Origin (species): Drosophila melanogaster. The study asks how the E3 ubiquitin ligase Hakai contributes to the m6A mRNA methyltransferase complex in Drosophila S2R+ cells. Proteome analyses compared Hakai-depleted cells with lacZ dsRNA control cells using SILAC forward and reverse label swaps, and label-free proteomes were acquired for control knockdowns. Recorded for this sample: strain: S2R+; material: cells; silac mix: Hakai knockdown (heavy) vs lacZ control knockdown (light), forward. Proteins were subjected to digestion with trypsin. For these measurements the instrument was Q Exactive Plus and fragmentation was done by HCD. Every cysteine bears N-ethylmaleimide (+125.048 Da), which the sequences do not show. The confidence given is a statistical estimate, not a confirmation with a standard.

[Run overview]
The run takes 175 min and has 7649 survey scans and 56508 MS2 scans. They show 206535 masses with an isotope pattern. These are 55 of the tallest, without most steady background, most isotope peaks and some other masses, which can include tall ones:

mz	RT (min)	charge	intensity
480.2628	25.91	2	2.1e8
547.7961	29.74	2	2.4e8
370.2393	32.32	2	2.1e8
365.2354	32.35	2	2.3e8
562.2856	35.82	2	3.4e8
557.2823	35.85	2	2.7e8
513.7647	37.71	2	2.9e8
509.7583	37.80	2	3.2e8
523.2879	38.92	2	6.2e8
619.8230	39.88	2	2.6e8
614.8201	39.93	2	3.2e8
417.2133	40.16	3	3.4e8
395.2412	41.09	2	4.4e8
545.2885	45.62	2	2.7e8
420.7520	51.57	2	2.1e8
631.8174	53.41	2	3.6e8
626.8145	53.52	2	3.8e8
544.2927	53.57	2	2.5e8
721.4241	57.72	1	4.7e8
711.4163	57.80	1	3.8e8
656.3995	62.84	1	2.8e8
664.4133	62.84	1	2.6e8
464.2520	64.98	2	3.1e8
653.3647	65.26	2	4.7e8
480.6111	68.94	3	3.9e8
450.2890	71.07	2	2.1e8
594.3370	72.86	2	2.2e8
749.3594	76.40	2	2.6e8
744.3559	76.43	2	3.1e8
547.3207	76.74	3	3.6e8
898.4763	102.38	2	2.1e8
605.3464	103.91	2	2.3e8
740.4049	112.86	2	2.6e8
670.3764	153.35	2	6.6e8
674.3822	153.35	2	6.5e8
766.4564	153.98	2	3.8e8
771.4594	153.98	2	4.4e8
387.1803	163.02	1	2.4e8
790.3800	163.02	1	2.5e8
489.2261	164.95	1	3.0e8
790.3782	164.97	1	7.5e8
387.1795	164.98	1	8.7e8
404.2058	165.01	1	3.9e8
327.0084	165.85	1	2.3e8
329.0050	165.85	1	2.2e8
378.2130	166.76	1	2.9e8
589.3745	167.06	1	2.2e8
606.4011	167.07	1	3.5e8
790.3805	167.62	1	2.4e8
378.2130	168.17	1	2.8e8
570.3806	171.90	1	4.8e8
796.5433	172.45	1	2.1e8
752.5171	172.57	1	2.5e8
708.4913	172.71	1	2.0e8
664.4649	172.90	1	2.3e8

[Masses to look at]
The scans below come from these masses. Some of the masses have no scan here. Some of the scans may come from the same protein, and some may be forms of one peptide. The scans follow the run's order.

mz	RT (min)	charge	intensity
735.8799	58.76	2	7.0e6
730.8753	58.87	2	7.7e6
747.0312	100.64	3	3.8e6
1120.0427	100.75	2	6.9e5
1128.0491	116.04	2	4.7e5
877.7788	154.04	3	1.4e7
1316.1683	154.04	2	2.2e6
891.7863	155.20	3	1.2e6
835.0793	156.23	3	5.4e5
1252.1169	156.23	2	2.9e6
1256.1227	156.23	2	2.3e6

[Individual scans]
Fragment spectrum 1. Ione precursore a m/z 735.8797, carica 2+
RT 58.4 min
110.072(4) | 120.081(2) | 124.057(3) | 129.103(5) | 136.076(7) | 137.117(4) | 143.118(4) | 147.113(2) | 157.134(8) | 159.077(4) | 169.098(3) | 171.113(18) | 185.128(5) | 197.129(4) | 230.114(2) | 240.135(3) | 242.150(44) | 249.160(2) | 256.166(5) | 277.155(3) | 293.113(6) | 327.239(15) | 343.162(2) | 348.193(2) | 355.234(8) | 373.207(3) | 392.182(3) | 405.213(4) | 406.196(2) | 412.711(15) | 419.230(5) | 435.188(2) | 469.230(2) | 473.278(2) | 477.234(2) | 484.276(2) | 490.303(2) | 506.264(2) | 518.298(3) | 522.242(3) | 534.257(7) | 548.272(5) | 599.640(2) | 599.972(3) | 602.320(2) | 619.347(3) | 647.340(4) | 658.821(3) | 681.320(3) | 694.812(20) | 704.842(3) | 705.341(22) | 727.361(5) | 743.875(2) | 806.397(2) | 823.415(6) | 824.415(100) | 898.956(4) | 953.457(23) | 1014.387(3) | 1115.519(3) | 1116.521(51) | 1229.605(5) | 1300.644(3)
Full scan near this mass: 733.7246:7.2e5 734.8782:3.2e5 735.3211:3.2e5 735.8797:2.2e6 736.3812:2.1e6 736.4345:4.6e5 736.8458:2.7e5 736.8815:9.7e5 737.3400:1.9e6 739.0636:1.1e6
Suggested sequence: VAAIYEPPQESTR[Label:13C(6)15N(4)]
How sure: 0.99
Protein: Nuclear protein localization protein 4 homolog (Npl4, Q9VBP9)
Peak annotations: 136.076 (imm Y), 143.118 (a2), 171.113 (b2), 185.128 (y1), 242.150 (b3), 249.160 (int. IY-CO), 256.166 (int. AAI), 277.155 (int. IY), 293.113 (int. YE), 327.239 (a4), 348.193 (int. AIY), 355.234 (b4), 373.207 (y3), 406.196 (int. IYE), 412.711 (y7^2+), 419.230 (int. AAIY), 477.234 (y8^2+), 490.303 (a5), 518.298 (b5), 619.347 (a6), 647.340 (b6), 727.361 (y6), 806.397 (y7-H2O), 824.415 (y7), 953.457 (y8), 1116.521 (y9), 1229.605 (y10), 1300.644 (y11)

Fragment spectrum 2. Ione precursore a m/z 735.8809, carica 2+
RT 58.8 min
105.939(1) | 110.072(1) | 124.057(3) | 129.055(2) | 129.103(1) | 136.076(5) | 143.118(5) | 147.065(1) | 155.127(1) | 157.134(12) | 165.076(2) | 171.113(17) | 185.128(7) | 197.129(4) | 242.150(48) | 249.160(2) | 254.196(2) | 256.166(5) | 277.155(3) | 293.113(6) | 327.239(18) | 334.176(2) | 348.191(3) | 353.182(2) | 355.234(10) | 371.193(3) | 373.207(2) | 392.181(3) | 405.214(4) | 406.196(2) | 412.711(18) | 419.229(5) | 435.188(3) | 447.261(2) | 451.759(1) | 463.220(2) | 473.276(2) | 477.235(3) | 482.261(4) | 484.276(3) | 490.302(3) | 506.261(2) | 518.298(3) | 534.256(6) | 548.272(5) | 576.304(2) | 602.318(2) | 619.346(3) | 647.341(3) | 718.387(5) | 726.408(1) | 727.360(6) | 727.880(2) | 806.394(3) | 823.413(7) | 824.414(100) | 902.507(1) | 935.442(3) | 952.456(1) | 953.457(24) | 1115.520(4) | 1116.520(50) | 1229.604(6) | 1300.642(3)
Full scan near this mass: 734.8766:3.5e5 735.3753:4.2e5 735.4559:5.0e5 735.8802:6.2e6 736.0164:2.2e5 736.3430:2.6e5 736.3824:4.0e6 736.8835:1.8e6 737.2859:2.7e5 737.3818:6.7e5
Same precursor as scan 1 and at about the same time. Shared peaks include that scan's y6, y7, y7^2+, y8, y8^2+, y9, y10 and y11.
Suggested sequence: VAAIYEPPQESTR[Label:13C(6)15N(4)]
How sure: 0.99
Protein: Nuclear protein localization protein 4 homolog (Npl4, Q9VBP9)
Peak annotations: 136.076 (imm Y), 143.118 (a2), 171.113 (b2), 185.128 (y1), 242.150 (b3), 249.160 (int. IY-CO), 256.166 (int. AAI), 277.155 (int. IY), 293.113 (int. YE), 327.239 (a4), 348.191 (int. AIY), 355.234 (b4), 373.207 (y3), 406.196 (int. IYE), 412.711 (y7^2+), 419.229 (int. AAIY), 477.235 (y8^2+), 490.302 (a5), 518.298 (b5), 619.346 (a6), 647.341 (b6), 727.360 (y6), 824.414 (y7), 935.442 (y8-H2O), 953.457 (y8), 1116.520 (y9), 1229.604 (y10), 1300.642 (y11)

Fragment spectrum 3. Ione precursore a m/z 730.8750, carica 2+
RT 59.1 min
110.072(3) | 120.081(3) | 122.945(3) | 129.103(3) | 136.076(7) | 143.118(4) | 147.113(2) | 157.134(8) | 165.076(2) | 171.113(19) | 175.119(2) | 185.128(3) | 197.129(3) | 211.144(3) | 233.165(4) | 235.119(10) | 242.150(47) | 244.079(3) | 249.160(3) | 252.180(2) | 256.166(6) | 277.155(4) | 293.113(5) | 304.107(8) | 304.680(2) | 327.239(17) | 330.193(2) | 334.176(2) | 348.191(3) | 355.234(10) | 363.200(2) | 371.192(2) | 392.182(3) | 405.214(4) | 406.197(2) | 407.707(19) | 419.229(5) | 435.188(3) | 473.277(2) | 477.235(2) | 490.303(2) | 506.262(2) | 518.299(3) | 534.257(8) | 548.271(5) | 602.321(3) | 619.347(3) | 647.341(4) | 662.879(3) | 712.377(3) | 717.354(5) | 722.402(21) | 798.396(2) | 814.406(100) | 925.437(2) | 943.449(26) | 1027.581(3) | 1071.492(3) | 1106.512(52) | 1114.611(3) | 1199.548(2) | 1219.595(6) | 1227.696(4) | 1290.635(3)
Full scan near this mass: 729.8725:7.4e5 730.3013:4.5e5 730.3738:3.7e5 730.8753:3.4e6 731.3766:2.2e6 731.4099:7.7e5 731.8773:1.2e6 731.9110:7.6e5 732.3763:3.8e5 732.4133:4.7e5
Compared with scan 1, this peptide measures about 10.01 Da lighter. Shared peaks include that scan's b2, b3, b4, b5 and b6. Shifted by that mass, divided by the ion's charge: scan 1's y1 to 175.119, y3 to 363.200, y6 to 717.354, y7 to 814.406, y7^2+ to 407.707.
Suggested sequence: VAAIYEPPQESTR
How sure: 0.99
Protein: Nuclear protein localization protein 4 homolog (Npl4, Q9VBP9)
Peak annotations: 136.076 (imm Y), 143.118 (a2), 157.134 (int. AI-CO), 171.113 (b2), 175.119 (y1), 185.128 (int. AI), 242.150 (b3), 249.160 (int. IY-CO), 256.166 (int. AAI), 277.155 (int. IY), 293.113 (int. YE), 327.239 (a4), 348.191 (int. AIY), 355.234 (b4), 363.200 (y3), 406.197 (int. IYE), 407.707 (y7^2+), 419.229 (int. AAIY), 477.235 (int. AIYE), 490.303 (a5), 518.299 (b5), 619.347 (a6), 647.341 (b6), 717.354 (y6), 814.406 (y7), 925.437 (y8-H2O), 943.449 (y8), 1106.512 (y9), 1219.595 (y10), 1290.635 (y11)

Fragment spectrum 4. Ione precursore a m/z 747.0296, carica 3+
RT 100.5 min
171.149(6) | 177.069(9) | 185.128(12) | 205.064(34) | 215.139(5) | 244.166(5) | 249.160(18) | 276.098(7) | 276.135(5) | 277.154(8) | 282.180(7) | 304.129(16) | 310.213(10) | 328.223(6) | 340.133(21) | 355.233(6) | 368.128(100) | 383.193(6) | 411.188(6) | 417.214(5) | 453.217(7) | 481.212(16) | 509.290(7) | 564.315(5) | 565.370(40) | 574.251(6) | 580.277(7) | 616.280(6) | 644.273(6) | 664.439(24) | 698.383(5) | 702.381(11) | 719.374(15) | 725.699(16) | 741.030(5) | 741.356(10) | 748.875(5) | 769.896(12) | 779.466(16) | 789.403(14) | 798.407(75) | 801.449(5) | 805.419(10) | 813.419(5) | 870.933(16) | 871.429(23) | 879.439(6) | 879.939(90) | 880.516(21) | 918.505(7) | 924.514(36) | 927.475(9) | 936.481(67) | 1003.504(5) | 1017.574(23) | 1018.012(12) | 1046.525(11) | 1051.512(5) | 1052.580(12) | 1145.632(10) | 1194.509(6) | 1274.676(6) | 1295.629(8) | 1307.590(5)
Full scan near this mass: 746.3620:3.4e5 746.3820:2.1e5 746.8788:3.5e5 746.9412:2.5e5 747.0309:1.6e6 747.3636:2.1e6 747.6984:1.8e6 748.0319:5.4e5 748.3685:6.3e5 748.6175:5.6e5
Suggested sequence: M[Oxidation]GYLYGTYEQHTDVPLGIR[Label:13C(6)15N(4)]
How sure: 0.99
Protein: Nuclear protein localization protein 4 homolog (Npl4, Q9VBP9)
Peak annotations: 177.069 (a2), 185.128 (y1), 205.064 (b2), 249.160 (int. YL-CO), 277.154 (int. YL), 304.129 (b3-CH4SO), 310.213 (int. VPL), 340.133 (a3), 355.233 (y3), 368.128 (b3), 417.214 (b4-CH4SO), 453.217 (a4), 481.212 (b4), 509.290 (y9^2+), 564.315 (y10-H2O^2+), 565.370 (y5), 580.277 (b5-CH4SO), 616.280 (a5), 644.273 (b5), 664.439 (y6), 719.374 (y12^2+), 725.699 (precursor-CH4SO^3+), 741.030 (precursor-H2O^3+), 741.356 (precursor-NH3^3+), 769.896 (y13^2+), 779.466 (y7), 789.403 (y14-H2O^2+), 798.407 (y14^2+), 870.933 (y15-H2O^2+), 871.429 (y15-NH3^2+), 879.939 (y15^2+), 880.516 (y8), 927.475 (y16-H2O^2+), 936.481 (y16^2+), 1017.574 (y9), 1018.012 (y17^2+), 1046.525 (y18^2+), 1145.632 (y10), 1274.676 (y11)

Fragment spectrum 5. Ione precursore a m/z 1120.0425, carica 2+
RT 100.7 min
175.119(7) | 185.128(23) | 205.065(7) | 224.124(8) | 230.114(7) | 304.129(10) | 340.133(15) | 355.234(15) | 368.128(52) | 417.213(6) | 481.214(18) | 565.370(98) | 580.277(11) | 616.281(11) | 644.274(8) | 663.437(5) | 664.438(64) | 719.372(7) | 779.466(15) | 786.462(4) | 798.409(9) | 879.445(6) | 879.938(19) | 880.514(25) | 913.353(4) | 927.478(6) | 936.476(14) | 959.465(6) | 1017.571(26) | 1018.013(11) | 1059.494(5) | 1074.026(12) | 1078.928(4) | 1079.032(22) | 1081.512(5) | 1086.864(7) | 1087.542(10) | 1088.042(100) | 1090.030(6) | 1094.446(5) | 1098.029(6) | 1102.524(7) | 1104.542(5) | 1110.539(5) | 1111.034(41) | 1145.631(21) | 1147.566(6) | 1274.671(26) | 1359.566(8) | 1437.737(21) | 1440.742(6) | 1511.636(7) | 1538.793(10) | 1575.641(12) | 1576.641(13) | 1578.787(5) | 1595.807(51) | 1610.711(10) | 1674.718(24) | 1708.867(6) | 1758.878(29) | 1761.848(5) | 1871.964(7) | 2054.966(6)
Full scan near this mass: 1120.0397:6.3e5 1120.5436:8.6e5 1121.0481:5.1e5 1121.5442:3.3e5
The same neutral mass as scan 4, at another charge and at about the same time. Recurring here: scan 4's y9, y10, y11, y12^2+, y14^2+, y15^2+, y16^2+ and y17^2+.
Suggested sequence: M[Oxidation]GYLYGTYEQHTDVPLGIR[Label:13C(6)15N(4)]
How sure: 0.99
Protein: Nuclear protein localization protein 4 homolog (Npl4, Q9VBP9)
Peak annotations: 185.128 (y1), 205.065 (b2), 304.129 (b3-CH4SO), 340.133 (a3), 355.234 (y3), 368.128 (b3), 417.213 (b4-CH4SO), 481.214 (b4), 565.370 (y5), 580.277 (b5-CH4SO), 616.281 (a5), 644.274 (b5), 664.438 (y6), 719.372 (y12^2+), 779.466 (y7), 798.409 (y14^2+), 879.938 (y15^2+), 880.514 (y8), 927.478 (y16-H2O^2+), 936.476 (y16^2+), 1017.571 (y9), 1018.013 (y17^2+), 1088.042 (precursor-CH4SO^2+), 1094.446 (b9), 1111.034 (precursor-H2O^2+), 1145.631 (y10), 1274.671 (y11), 1359.566 (b11), 1437.737 (y12), 1511.636 (b13-CH4SO), 1538.793 (y13), 1575.641 (b13), 1576.641 (b13 iso1), 1578.787 (y14-NH3), 1595.807 (y14), 1610.711 (b14-CH4SO), 1674.718 (b14), 1758.878 (y15), 1871.964 (y16), 2054.966 (b18)

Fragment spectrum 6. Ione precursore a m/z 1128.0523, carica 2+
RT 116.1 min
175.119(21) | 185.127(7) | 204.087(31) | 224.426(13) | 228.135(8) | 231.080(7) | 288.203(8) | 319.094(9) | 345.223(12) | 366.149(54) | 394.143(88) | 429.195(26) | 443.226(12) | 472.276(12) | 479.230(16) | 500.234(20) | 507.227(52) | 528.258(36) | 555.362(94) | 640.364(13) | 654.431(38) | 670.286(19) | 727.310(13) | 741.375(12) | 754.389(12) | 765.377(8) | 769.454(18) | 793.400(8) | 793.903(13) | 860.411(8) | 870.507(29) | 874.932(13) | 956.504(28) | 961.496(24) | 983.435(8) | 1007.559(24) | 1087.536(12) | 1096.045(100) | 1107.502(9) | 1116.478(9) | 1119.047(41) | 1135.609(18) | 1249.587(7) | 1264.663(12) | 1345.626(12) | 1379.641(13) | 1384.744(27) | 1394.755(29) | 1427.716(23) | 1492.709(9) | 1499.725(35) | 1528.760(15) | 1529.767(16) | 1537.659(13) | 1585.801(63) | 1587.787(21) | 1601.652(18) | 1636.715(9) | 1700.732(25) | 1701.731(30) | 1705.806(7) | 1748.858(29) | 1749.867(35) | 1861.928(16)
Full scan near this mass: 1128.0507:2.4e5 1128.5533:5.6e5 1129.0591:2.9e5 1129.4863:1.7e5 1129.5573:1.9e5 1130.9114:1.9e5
Suggested sequence: [Delta:H(2)C(2)]-M[Oxidation]GYLYGTYEQHTDVPLGIR
How sure: 0.90
Protein: Nuclear protein localization protein 4 homolog (Npl4, Q9VBP9)
Peak annotations: 175.119 (y1), 231.080 (b2), 288.203 (y2), 345.223 (y3), 366.149 (a3), 394.143 (b3), 443.226 (b4-CH4SO), 479.230 (a4), 507.227 (b4), 555.362 (y5), 654.431 (y6), 670.286 (b5), 727.310 (b6), 769.454 (y7), 793.400 (y14^2+), 793.903 (y14^2+ iso1), 870.507 (y8), 874.932 (y15^2+), 1007.559 (y9), 1096.045 (precursor-CH4SO^2+), 1119.047 (precursor-H2O^2+), 1135.609 (y10), 1264.663 (y11), 1427.716 (y12), 1528.760 (y13), 1529.767 (y13 iso1), 1537.659 (b13-CH4SO), 1585.801 (y14), 1601.652 (b13), 1636.715 (b14-CH4SO), 1700.732 (b14), 1701.731 (b14 iso1), 1748.858 (y15), 1749.867 (y15 iso1), 1861.928 (y16)

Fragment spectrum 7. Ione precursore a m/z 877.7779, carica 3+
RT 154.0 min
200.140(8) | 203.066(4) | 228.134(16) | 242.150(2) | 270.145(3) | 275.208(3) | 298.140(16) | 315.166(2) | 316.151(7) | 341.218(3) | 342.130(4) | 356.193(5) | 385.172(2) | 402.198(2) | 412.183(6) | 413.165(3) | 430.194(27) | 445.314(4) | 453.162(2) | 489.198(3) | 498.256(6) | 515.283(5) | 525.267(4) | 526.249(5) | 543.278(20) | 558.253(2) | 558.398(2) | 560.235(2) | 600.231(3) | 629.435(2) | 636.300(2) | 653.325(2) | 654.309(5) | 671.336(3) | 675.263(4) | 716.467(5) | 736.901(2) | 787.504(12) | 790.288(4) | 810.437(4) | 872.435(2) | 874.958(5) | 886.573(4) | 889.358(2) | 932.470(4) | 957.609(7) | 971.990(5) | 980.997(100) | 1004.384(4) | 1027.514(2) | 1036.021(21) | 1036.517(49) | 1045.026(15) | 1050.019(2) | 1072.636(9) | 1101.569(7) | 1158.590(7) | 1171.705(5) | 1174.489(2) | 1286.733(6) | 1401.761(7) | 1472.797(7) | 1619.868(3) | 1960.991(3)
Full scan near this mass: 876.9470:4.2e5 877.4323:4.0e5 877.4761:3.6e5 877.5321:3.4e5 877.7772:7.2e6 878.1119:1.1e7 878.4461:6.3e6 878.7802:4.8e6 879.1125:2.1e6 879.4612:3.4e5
Suggested sequence: DSINIQPDEFADDVDAVASALGLKK
How sure: 0.99
Protein: Nuclear protein localization protein 4 homolog (Npl4, Q9VBP9)
Peak annotations: 200.140 (int. IN-CO), 203.066 (b2), 228.134 (int. IN), 242.150 (int. IQ), 275.208 (y2), 298.140 (b3-H2O), 315.166 (int. SIN), 316.151 (b3), 341.218 (int. INI), 342.130 (int. PDE), 356.193 (int. NIQ), 402.198 (a4), 412.183 (b4-H2O), 413.165 (b4-NH3), 430.194 (b4), 445.314 (y4), 489.198 (int. PDEF), 515.283 (a5), 525.267 (b5-H2O), 526.249 (b5-NH3), 543.278 (b5), 558.398 (y5), 560.235 (int. PDEFA), 629.435 (y6), 653.325 (b6-H2O), 654.309 (b6-NH3), 671.336 (b6), 675.263 (int. PDEFAD), 716.467 (y7), 736.901 (y15^2+), 787.504 (y8), 810.437 (y16^2+), 874.958 (y17^2+), 886.573 (y9), 932.470 (y18^2+), 957.609 (y10), 971.990 (y19-H2O^2+), 980.997 (y19^2+), 1036.021 (y20-H2O^2+), 1036.517 (y20-NH3^2+), 1045.026 (y20^2+), 1072.636 (y11), 1101.569 (y21^2+), 1158.590 (y22^2+), 1171.705 (y12), 1286.733 (y13), 1401.761 (y14), 1472.797 (y15), 1619.868 (y16), 1960.991 (y19)

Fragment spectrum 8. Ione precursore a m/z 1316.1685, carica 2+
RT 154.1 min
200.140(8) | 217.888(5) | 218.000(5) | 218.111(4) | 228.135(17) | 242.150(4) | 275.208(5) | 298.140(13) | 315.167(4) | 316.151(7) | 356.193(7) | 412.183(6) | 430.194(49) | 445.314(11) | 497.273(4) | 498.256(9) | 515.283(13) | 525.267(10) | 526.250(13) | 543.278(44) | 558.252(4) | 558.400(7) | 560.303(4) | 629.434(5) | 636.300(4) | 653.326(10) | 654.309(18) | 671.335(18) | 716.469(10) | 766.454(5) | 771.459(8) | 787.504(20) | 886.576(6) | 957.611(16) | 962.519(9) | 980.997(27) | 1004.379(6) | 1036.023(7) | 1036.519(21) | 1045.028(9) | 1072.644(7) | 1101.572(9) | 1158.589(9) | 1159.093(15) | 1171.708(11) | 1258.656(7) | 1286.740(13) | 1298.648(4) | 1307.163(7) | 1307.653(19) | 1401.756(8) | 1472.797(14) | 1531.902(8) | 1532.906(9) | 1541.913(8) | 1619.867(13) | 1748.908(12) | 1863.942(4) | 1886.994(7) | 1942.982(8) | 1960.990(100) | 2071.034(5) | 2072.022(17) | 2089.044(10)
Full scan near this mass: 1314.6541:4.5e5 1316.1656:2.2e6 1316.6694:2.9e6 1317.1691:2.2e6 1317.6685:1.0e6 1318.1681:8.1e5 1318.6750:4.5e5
The same neutral mass as scan 7, in a different charge state and at about the same time. Shared peaks include scan 7's y14, y15, y16, y19, y19^2+, y20^2+, y21^2+ and y22^2+.
Suggested sequence: DSINIQPDEFADDVDAVASALGLKK
How sure: 0.99
Protein: Nuclear protein localization protein 4 homolog (Npl4, Q9VBP9)
Peak annotations: 200.140 (int. IN-CO), 228.135 (int. IN), 242.150 (int. IQ), 275.208 (y2), 298.140 (b3-H2O), 315.167 (int. SIN), 316.151 (b3), 356.193 (int. NIQ), 412.183 (b4-H2O), 430.194 (b4), 445.314 (y4), 515.283 (a5), 525.267 (b5-H2O), 526.250 (b5-NH3), 543.278 (b5), 558.400 (y5), 629.434 (y6), 653.326 (b6-H2O), 654.309 (b6-NH3), 671.335 (b6), 716.469 (y7), 787.504 (y8), 886.576 (y9), 957.611 (y10), 980.997 (y19^2+), 1036.023 (y20-H2O^2+), 1036.519 (y20-NH3^2+), 1045.028 (y20^2+), 1072.644 (y11), 1101.572 (y21^2+), 1158.589 (y22^2+), 1159.093 (y22^2+ iso1), 1171.708 (y12), 1258.656 (y24^2+), 1286.740 (y13), 1307.163 (precursor-H2O^2+), 1307.653 (precursor-NH3^2+), 1401.756 (y14), 1472.797 (y15), 1619.867 (y16), 1748.908 (y17), 1863.942 (y18), 1942.982 (y19-H2O), 1960.990 (y19), 2071.034 (y20-H2O), 2072.022 (y20-NH3), 2089.044 (y20)

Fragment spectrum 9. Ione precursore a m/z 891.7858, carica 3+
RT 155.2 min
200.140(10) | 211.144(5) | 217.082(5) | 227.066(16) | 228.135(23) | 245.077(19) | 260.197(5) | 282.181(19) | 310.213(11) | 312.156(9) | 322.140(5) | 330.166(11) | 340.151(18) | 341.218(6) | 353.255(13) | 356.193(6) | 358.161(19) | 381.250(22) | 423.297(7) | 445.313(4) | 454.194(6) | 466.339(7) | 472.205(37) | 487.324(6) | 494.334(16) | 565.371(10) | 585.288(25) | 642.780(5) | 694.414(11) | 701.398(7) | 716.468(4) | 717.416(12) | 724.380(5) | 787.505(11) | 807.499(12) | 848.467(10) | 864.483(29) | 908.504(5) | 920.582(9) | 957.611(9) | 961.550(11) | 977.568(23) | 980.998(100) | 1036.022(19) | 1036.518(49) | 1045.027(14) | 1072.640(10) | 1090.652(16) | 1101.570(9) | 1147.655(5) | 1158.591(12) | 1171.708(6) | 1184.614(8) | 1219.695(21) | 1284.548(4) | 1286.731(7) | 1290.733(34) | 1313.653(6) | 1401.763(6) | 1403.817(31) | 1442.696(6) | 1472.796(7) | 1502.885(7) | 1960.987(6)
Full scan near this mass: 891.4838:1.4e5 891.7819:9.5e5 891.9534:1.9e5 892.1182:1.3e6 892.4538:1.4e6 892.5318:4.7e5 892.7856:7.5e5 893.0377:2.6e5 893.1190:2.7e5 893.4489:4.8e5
Compared with scan 8, the neutral mass is about 42.01 Da heavier. Shared peaks include scan 8's y13, y14, y15, y19, y19^2+, y20^2+, y21^2+ and y22^2+. Shifted by that mass: scan 8's b3 to 358.161, b4 to 472.205, b5 to 585.288.
Suggested sequence: [Acetyl]-DSINIQPDEFADDVDAVASALGLKK
How sure: 0.85
Protein: Nuclear protein localization protein 4 homolog (Npl4, Q9VBP9)
Peak annotations: 200.140 (int. IN-CO), 217.082 (a2), 227.066 (b2-H2O), 228.135 (int. IN), 245.077 (b2), 330.166 (a3), 340.151 (b3-H2O), 341.218 (int. INI), 356.193 (int. NIQ), 358.161 (b3), 445.313 (y4), 454.194 (b4-H2O), 472.205 (b4), 585.288 (b5), 716.468 (y7), 787.505 (y8), 957.611 (y10), 980.998 (y19^2+), 1036.022 (y20-H2O^2+), 1036.518 (y20-NH3^2+), 1045.027 (y20^2+), 1072.640 (y11), 1101.570 (y21^2+), 1158.591 (y22^2+), 1171.708 (y12), 1286.731 (y13), 1401.763 (y14), 1472.796 (y15), 1960.987 (y19)

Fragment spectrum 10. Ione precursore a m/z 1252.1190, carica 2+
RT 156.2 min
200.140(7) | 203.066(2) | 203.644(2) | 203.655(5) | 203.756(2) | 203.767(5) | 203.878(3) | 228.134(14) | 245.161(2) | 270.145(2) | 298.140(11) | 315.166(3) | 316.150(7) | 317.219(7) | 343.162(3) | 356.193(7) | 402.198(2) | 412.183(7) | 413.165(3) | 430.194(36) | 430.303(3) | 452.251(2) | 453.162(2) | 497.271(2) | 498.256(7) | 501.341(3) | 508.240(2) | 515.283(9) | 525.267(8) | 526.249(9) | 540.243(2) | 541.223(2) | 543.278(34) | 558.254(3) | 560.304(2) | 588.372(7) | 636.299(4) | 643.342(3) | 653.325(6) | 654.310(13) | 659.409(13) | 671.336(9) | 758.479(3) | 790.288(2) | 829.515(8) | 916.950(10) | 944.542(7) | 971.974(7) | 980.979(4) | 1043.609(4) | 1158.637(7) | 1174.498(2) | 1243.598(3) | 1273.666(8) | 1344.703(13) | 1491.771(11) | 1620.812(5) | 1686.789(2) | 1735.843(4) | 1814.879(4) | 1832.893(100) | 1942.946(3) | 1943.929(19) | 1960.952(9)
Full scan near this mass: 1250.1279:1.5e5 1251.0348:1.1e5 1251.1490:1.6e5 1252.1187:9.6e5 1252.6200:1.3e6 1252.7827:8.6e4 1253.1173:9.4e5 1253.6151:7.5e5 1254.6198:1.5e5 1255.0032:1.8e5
Against scan 7, this peptide measures about 128.09 Da lighter. The peaks in common include that scan's b2, b3, b4, b5 and b6. Moved by the same mass: that scan's y4 to 317.219 (y3 here), y5 to 430.303 (y4 here), y6 to 501.341 (y5 here), y7 to 588.372 (y6 here), y8 to 659.409 (y7 here).
Suggested sequence: DSINIQPDEFADDVDAVASALGLK
How sure: 0.99
Protein: Nuclear protein localization protein 4 homolog (Npl4, Q9VBP9)
Peak annotations: 200.140 (int. IN-CO), 203.066 (b2), 228.134 (int. IN), 298.140 (b3-H2O), 315.166 (int. SIN), 316.150 (b3), 317.219 (y3), 356.193 (int. NIQ), 402.198 (a4), 412.183 (b4-H2O), 413.165 (b4-NH3), 430.194 (b4), 430.303 (y4), 501.341 (y5), 515.283 (a5), 525.267 (b5-H2O), 526.249 (b5-NH3), 543.278 (b5), 588.372 (y6), 643.342 (a6), 653.325 (b6-H2O), 654.310 (b6-NH3), 659.409 (y7), 671.336 (b6), 758.479 (y8), 829.515 (y9), 916.950 (y18^2+), 944.542 (y10), 971.974 (y19-H2O^2+), 980.979 (y19^2+), 1043.609 (y11), 1158.637 (y12), 1243.598 (precursor-NH3^2+), 1273.666 (y13), 1344.703 (y14), 1491.771 (y15), 1620.812 (y16), 1735.843 (y17), 1814.879 (y18-H2O), 1832.893 (y18), 1942.946 (y19-H2O), 1943.929 (y19-NH3), 1960.952 (y19)

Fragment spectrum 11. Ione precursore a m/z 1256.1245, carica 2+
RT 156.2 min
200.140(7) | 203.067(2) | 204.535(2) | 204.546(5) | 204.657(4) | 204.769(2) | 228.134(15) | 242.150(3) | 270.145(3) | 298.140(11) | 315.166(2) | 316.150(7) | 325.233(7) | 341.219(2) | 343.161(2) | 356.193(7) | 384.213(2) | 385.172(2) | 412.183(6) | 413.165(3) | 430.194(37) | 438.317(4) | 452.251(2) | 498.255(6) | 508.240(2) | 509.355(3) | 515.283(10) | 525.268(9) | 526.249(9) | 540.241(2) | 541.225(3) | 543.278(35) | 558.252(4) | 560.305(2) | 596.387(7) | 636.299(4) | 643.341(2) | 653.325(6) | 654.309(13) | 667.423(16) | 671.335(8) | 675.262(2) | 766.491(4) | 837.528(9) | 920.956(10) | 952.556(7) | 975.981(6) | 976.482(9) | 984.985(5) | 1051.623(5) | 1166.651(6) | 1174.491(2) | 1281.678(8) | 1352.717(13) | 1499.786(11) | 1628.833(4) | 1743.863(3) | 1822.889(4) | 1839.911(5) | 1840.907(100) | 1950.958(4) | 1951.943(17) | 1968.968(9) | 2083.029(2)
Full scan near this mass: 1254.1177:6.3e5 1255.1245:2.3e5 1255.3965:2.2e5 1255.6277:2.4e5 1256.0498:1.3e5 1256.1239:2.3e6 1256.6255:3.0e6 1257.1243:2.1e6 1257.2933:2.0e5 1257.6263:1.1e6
Relative to scan 10, this peptide measures about 8.01 Da heavier. Recurring here: that scan's b2, b3, b4, b5 and b6. Moved by the same mass: scan 10's y3 to 325.233, y4 to 438.317, y5 to 509.355, y6 to 596.387, y7 to 667.423.
Suggested sequence: DSINIQPDEFADDVDAVASALGLK[Label:13C(6)15N(2)]
How sure: 0.99
Protein: Nuclear protein localization protein 4 homolog (Npl4, Q9VBP9)
Peak annotations: 200.140 (int. IN-CO), 203.067 (b2), 228.134 (int. IN), 242.150 (int. IQ), 298.140 (b3-H2O), 315.166 (int. SIN), 316.150 (b3), 325.233 (y3), 341.219 (int. INI), 356.193 (int. NIQ), 412.183 (b4-H2O), 413.165 (b4-NH3), 430.194 (b4), 438.317 (y4), 509.355 (y5), 515.283 (a5), 525.268 (b5-H2O), 526.249 (b5-NH3), 543.278 (b5), 596.387 (y6), 643.341 (a6), 653.325 (b6-H2O), 654.309 (b6-NH3), 667.423 (y7), 671.335 (b6), 675.262 (int. PDEFAD), 766.491 (y8), 837.528 (y9), 920.956 (y18^2+), 952.556 (y10), 975.981 (y19-H2O^2+), 976.482 (y19-NH3^2+), 984.985 (y19^2+), 1051.623 (y11), 1166.651 (y12), 1281.678 (y13), 1352.717 (y14), 1499.786 (y15), 1628.833 (y16), 1743.863 (y17), 1822.889 (y18-H2O), 1840.907 (y18), 1950.958 (y19-H2O), 1951.943 (y19-NH3), 1968.968 (y19)

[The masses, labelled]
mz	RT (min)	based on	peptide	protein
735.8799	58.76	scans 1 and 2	VAAIYEPPQESTR[Label:13C(6)15N(4)]	Npl4
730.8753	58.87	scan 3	VAAIYEPPQESTR	Npl4
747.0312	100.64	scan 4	M[Oxidation]GYLYGTYEQHTDVPLGIR[Label:13C(6)15N(4)]	Npl4
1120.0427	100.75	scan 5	M[Oxidation]GYLYGTYEQHTDVPLGIR[Label:13C(6)15N(4)]	Npl4
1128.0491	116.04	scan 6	[Delta:H(2)C(2)]-M[Oxidation]GYLYGTYEQHTDVPLGIR	Npl4
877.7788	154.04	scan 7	DSINIQPDEFADDVDAVASALGLKK	Npl4
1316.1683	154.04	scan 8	DSINIQPDEFADDVDAVASALGLKK	Npl4
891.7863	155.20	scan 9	[Acetyl]-DSINIQPDEFADDVDAVASALGLKK	Npl4
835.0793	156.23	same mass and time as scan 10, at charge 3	DSINIQPDEFADDVDAVASALGLK	Npl4
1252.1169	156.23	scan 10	DSINIQPDEFADDVDAVASALGLK	Npl4
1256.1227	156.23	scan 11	DSINIQPDEFADDVDAVASALGLK[Label:13C(6)15N(2)]	Npl4

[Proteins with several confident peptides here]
- Scans 1, 2, 3, 4, 5, 6, 7, 8, 9, 10 and 11: 4 peptides of Nuclear protein localization protein 4 homolog (Npl4, Q9VBP9). These scans cover residues 283-301 and 304-341 of its 652 residues.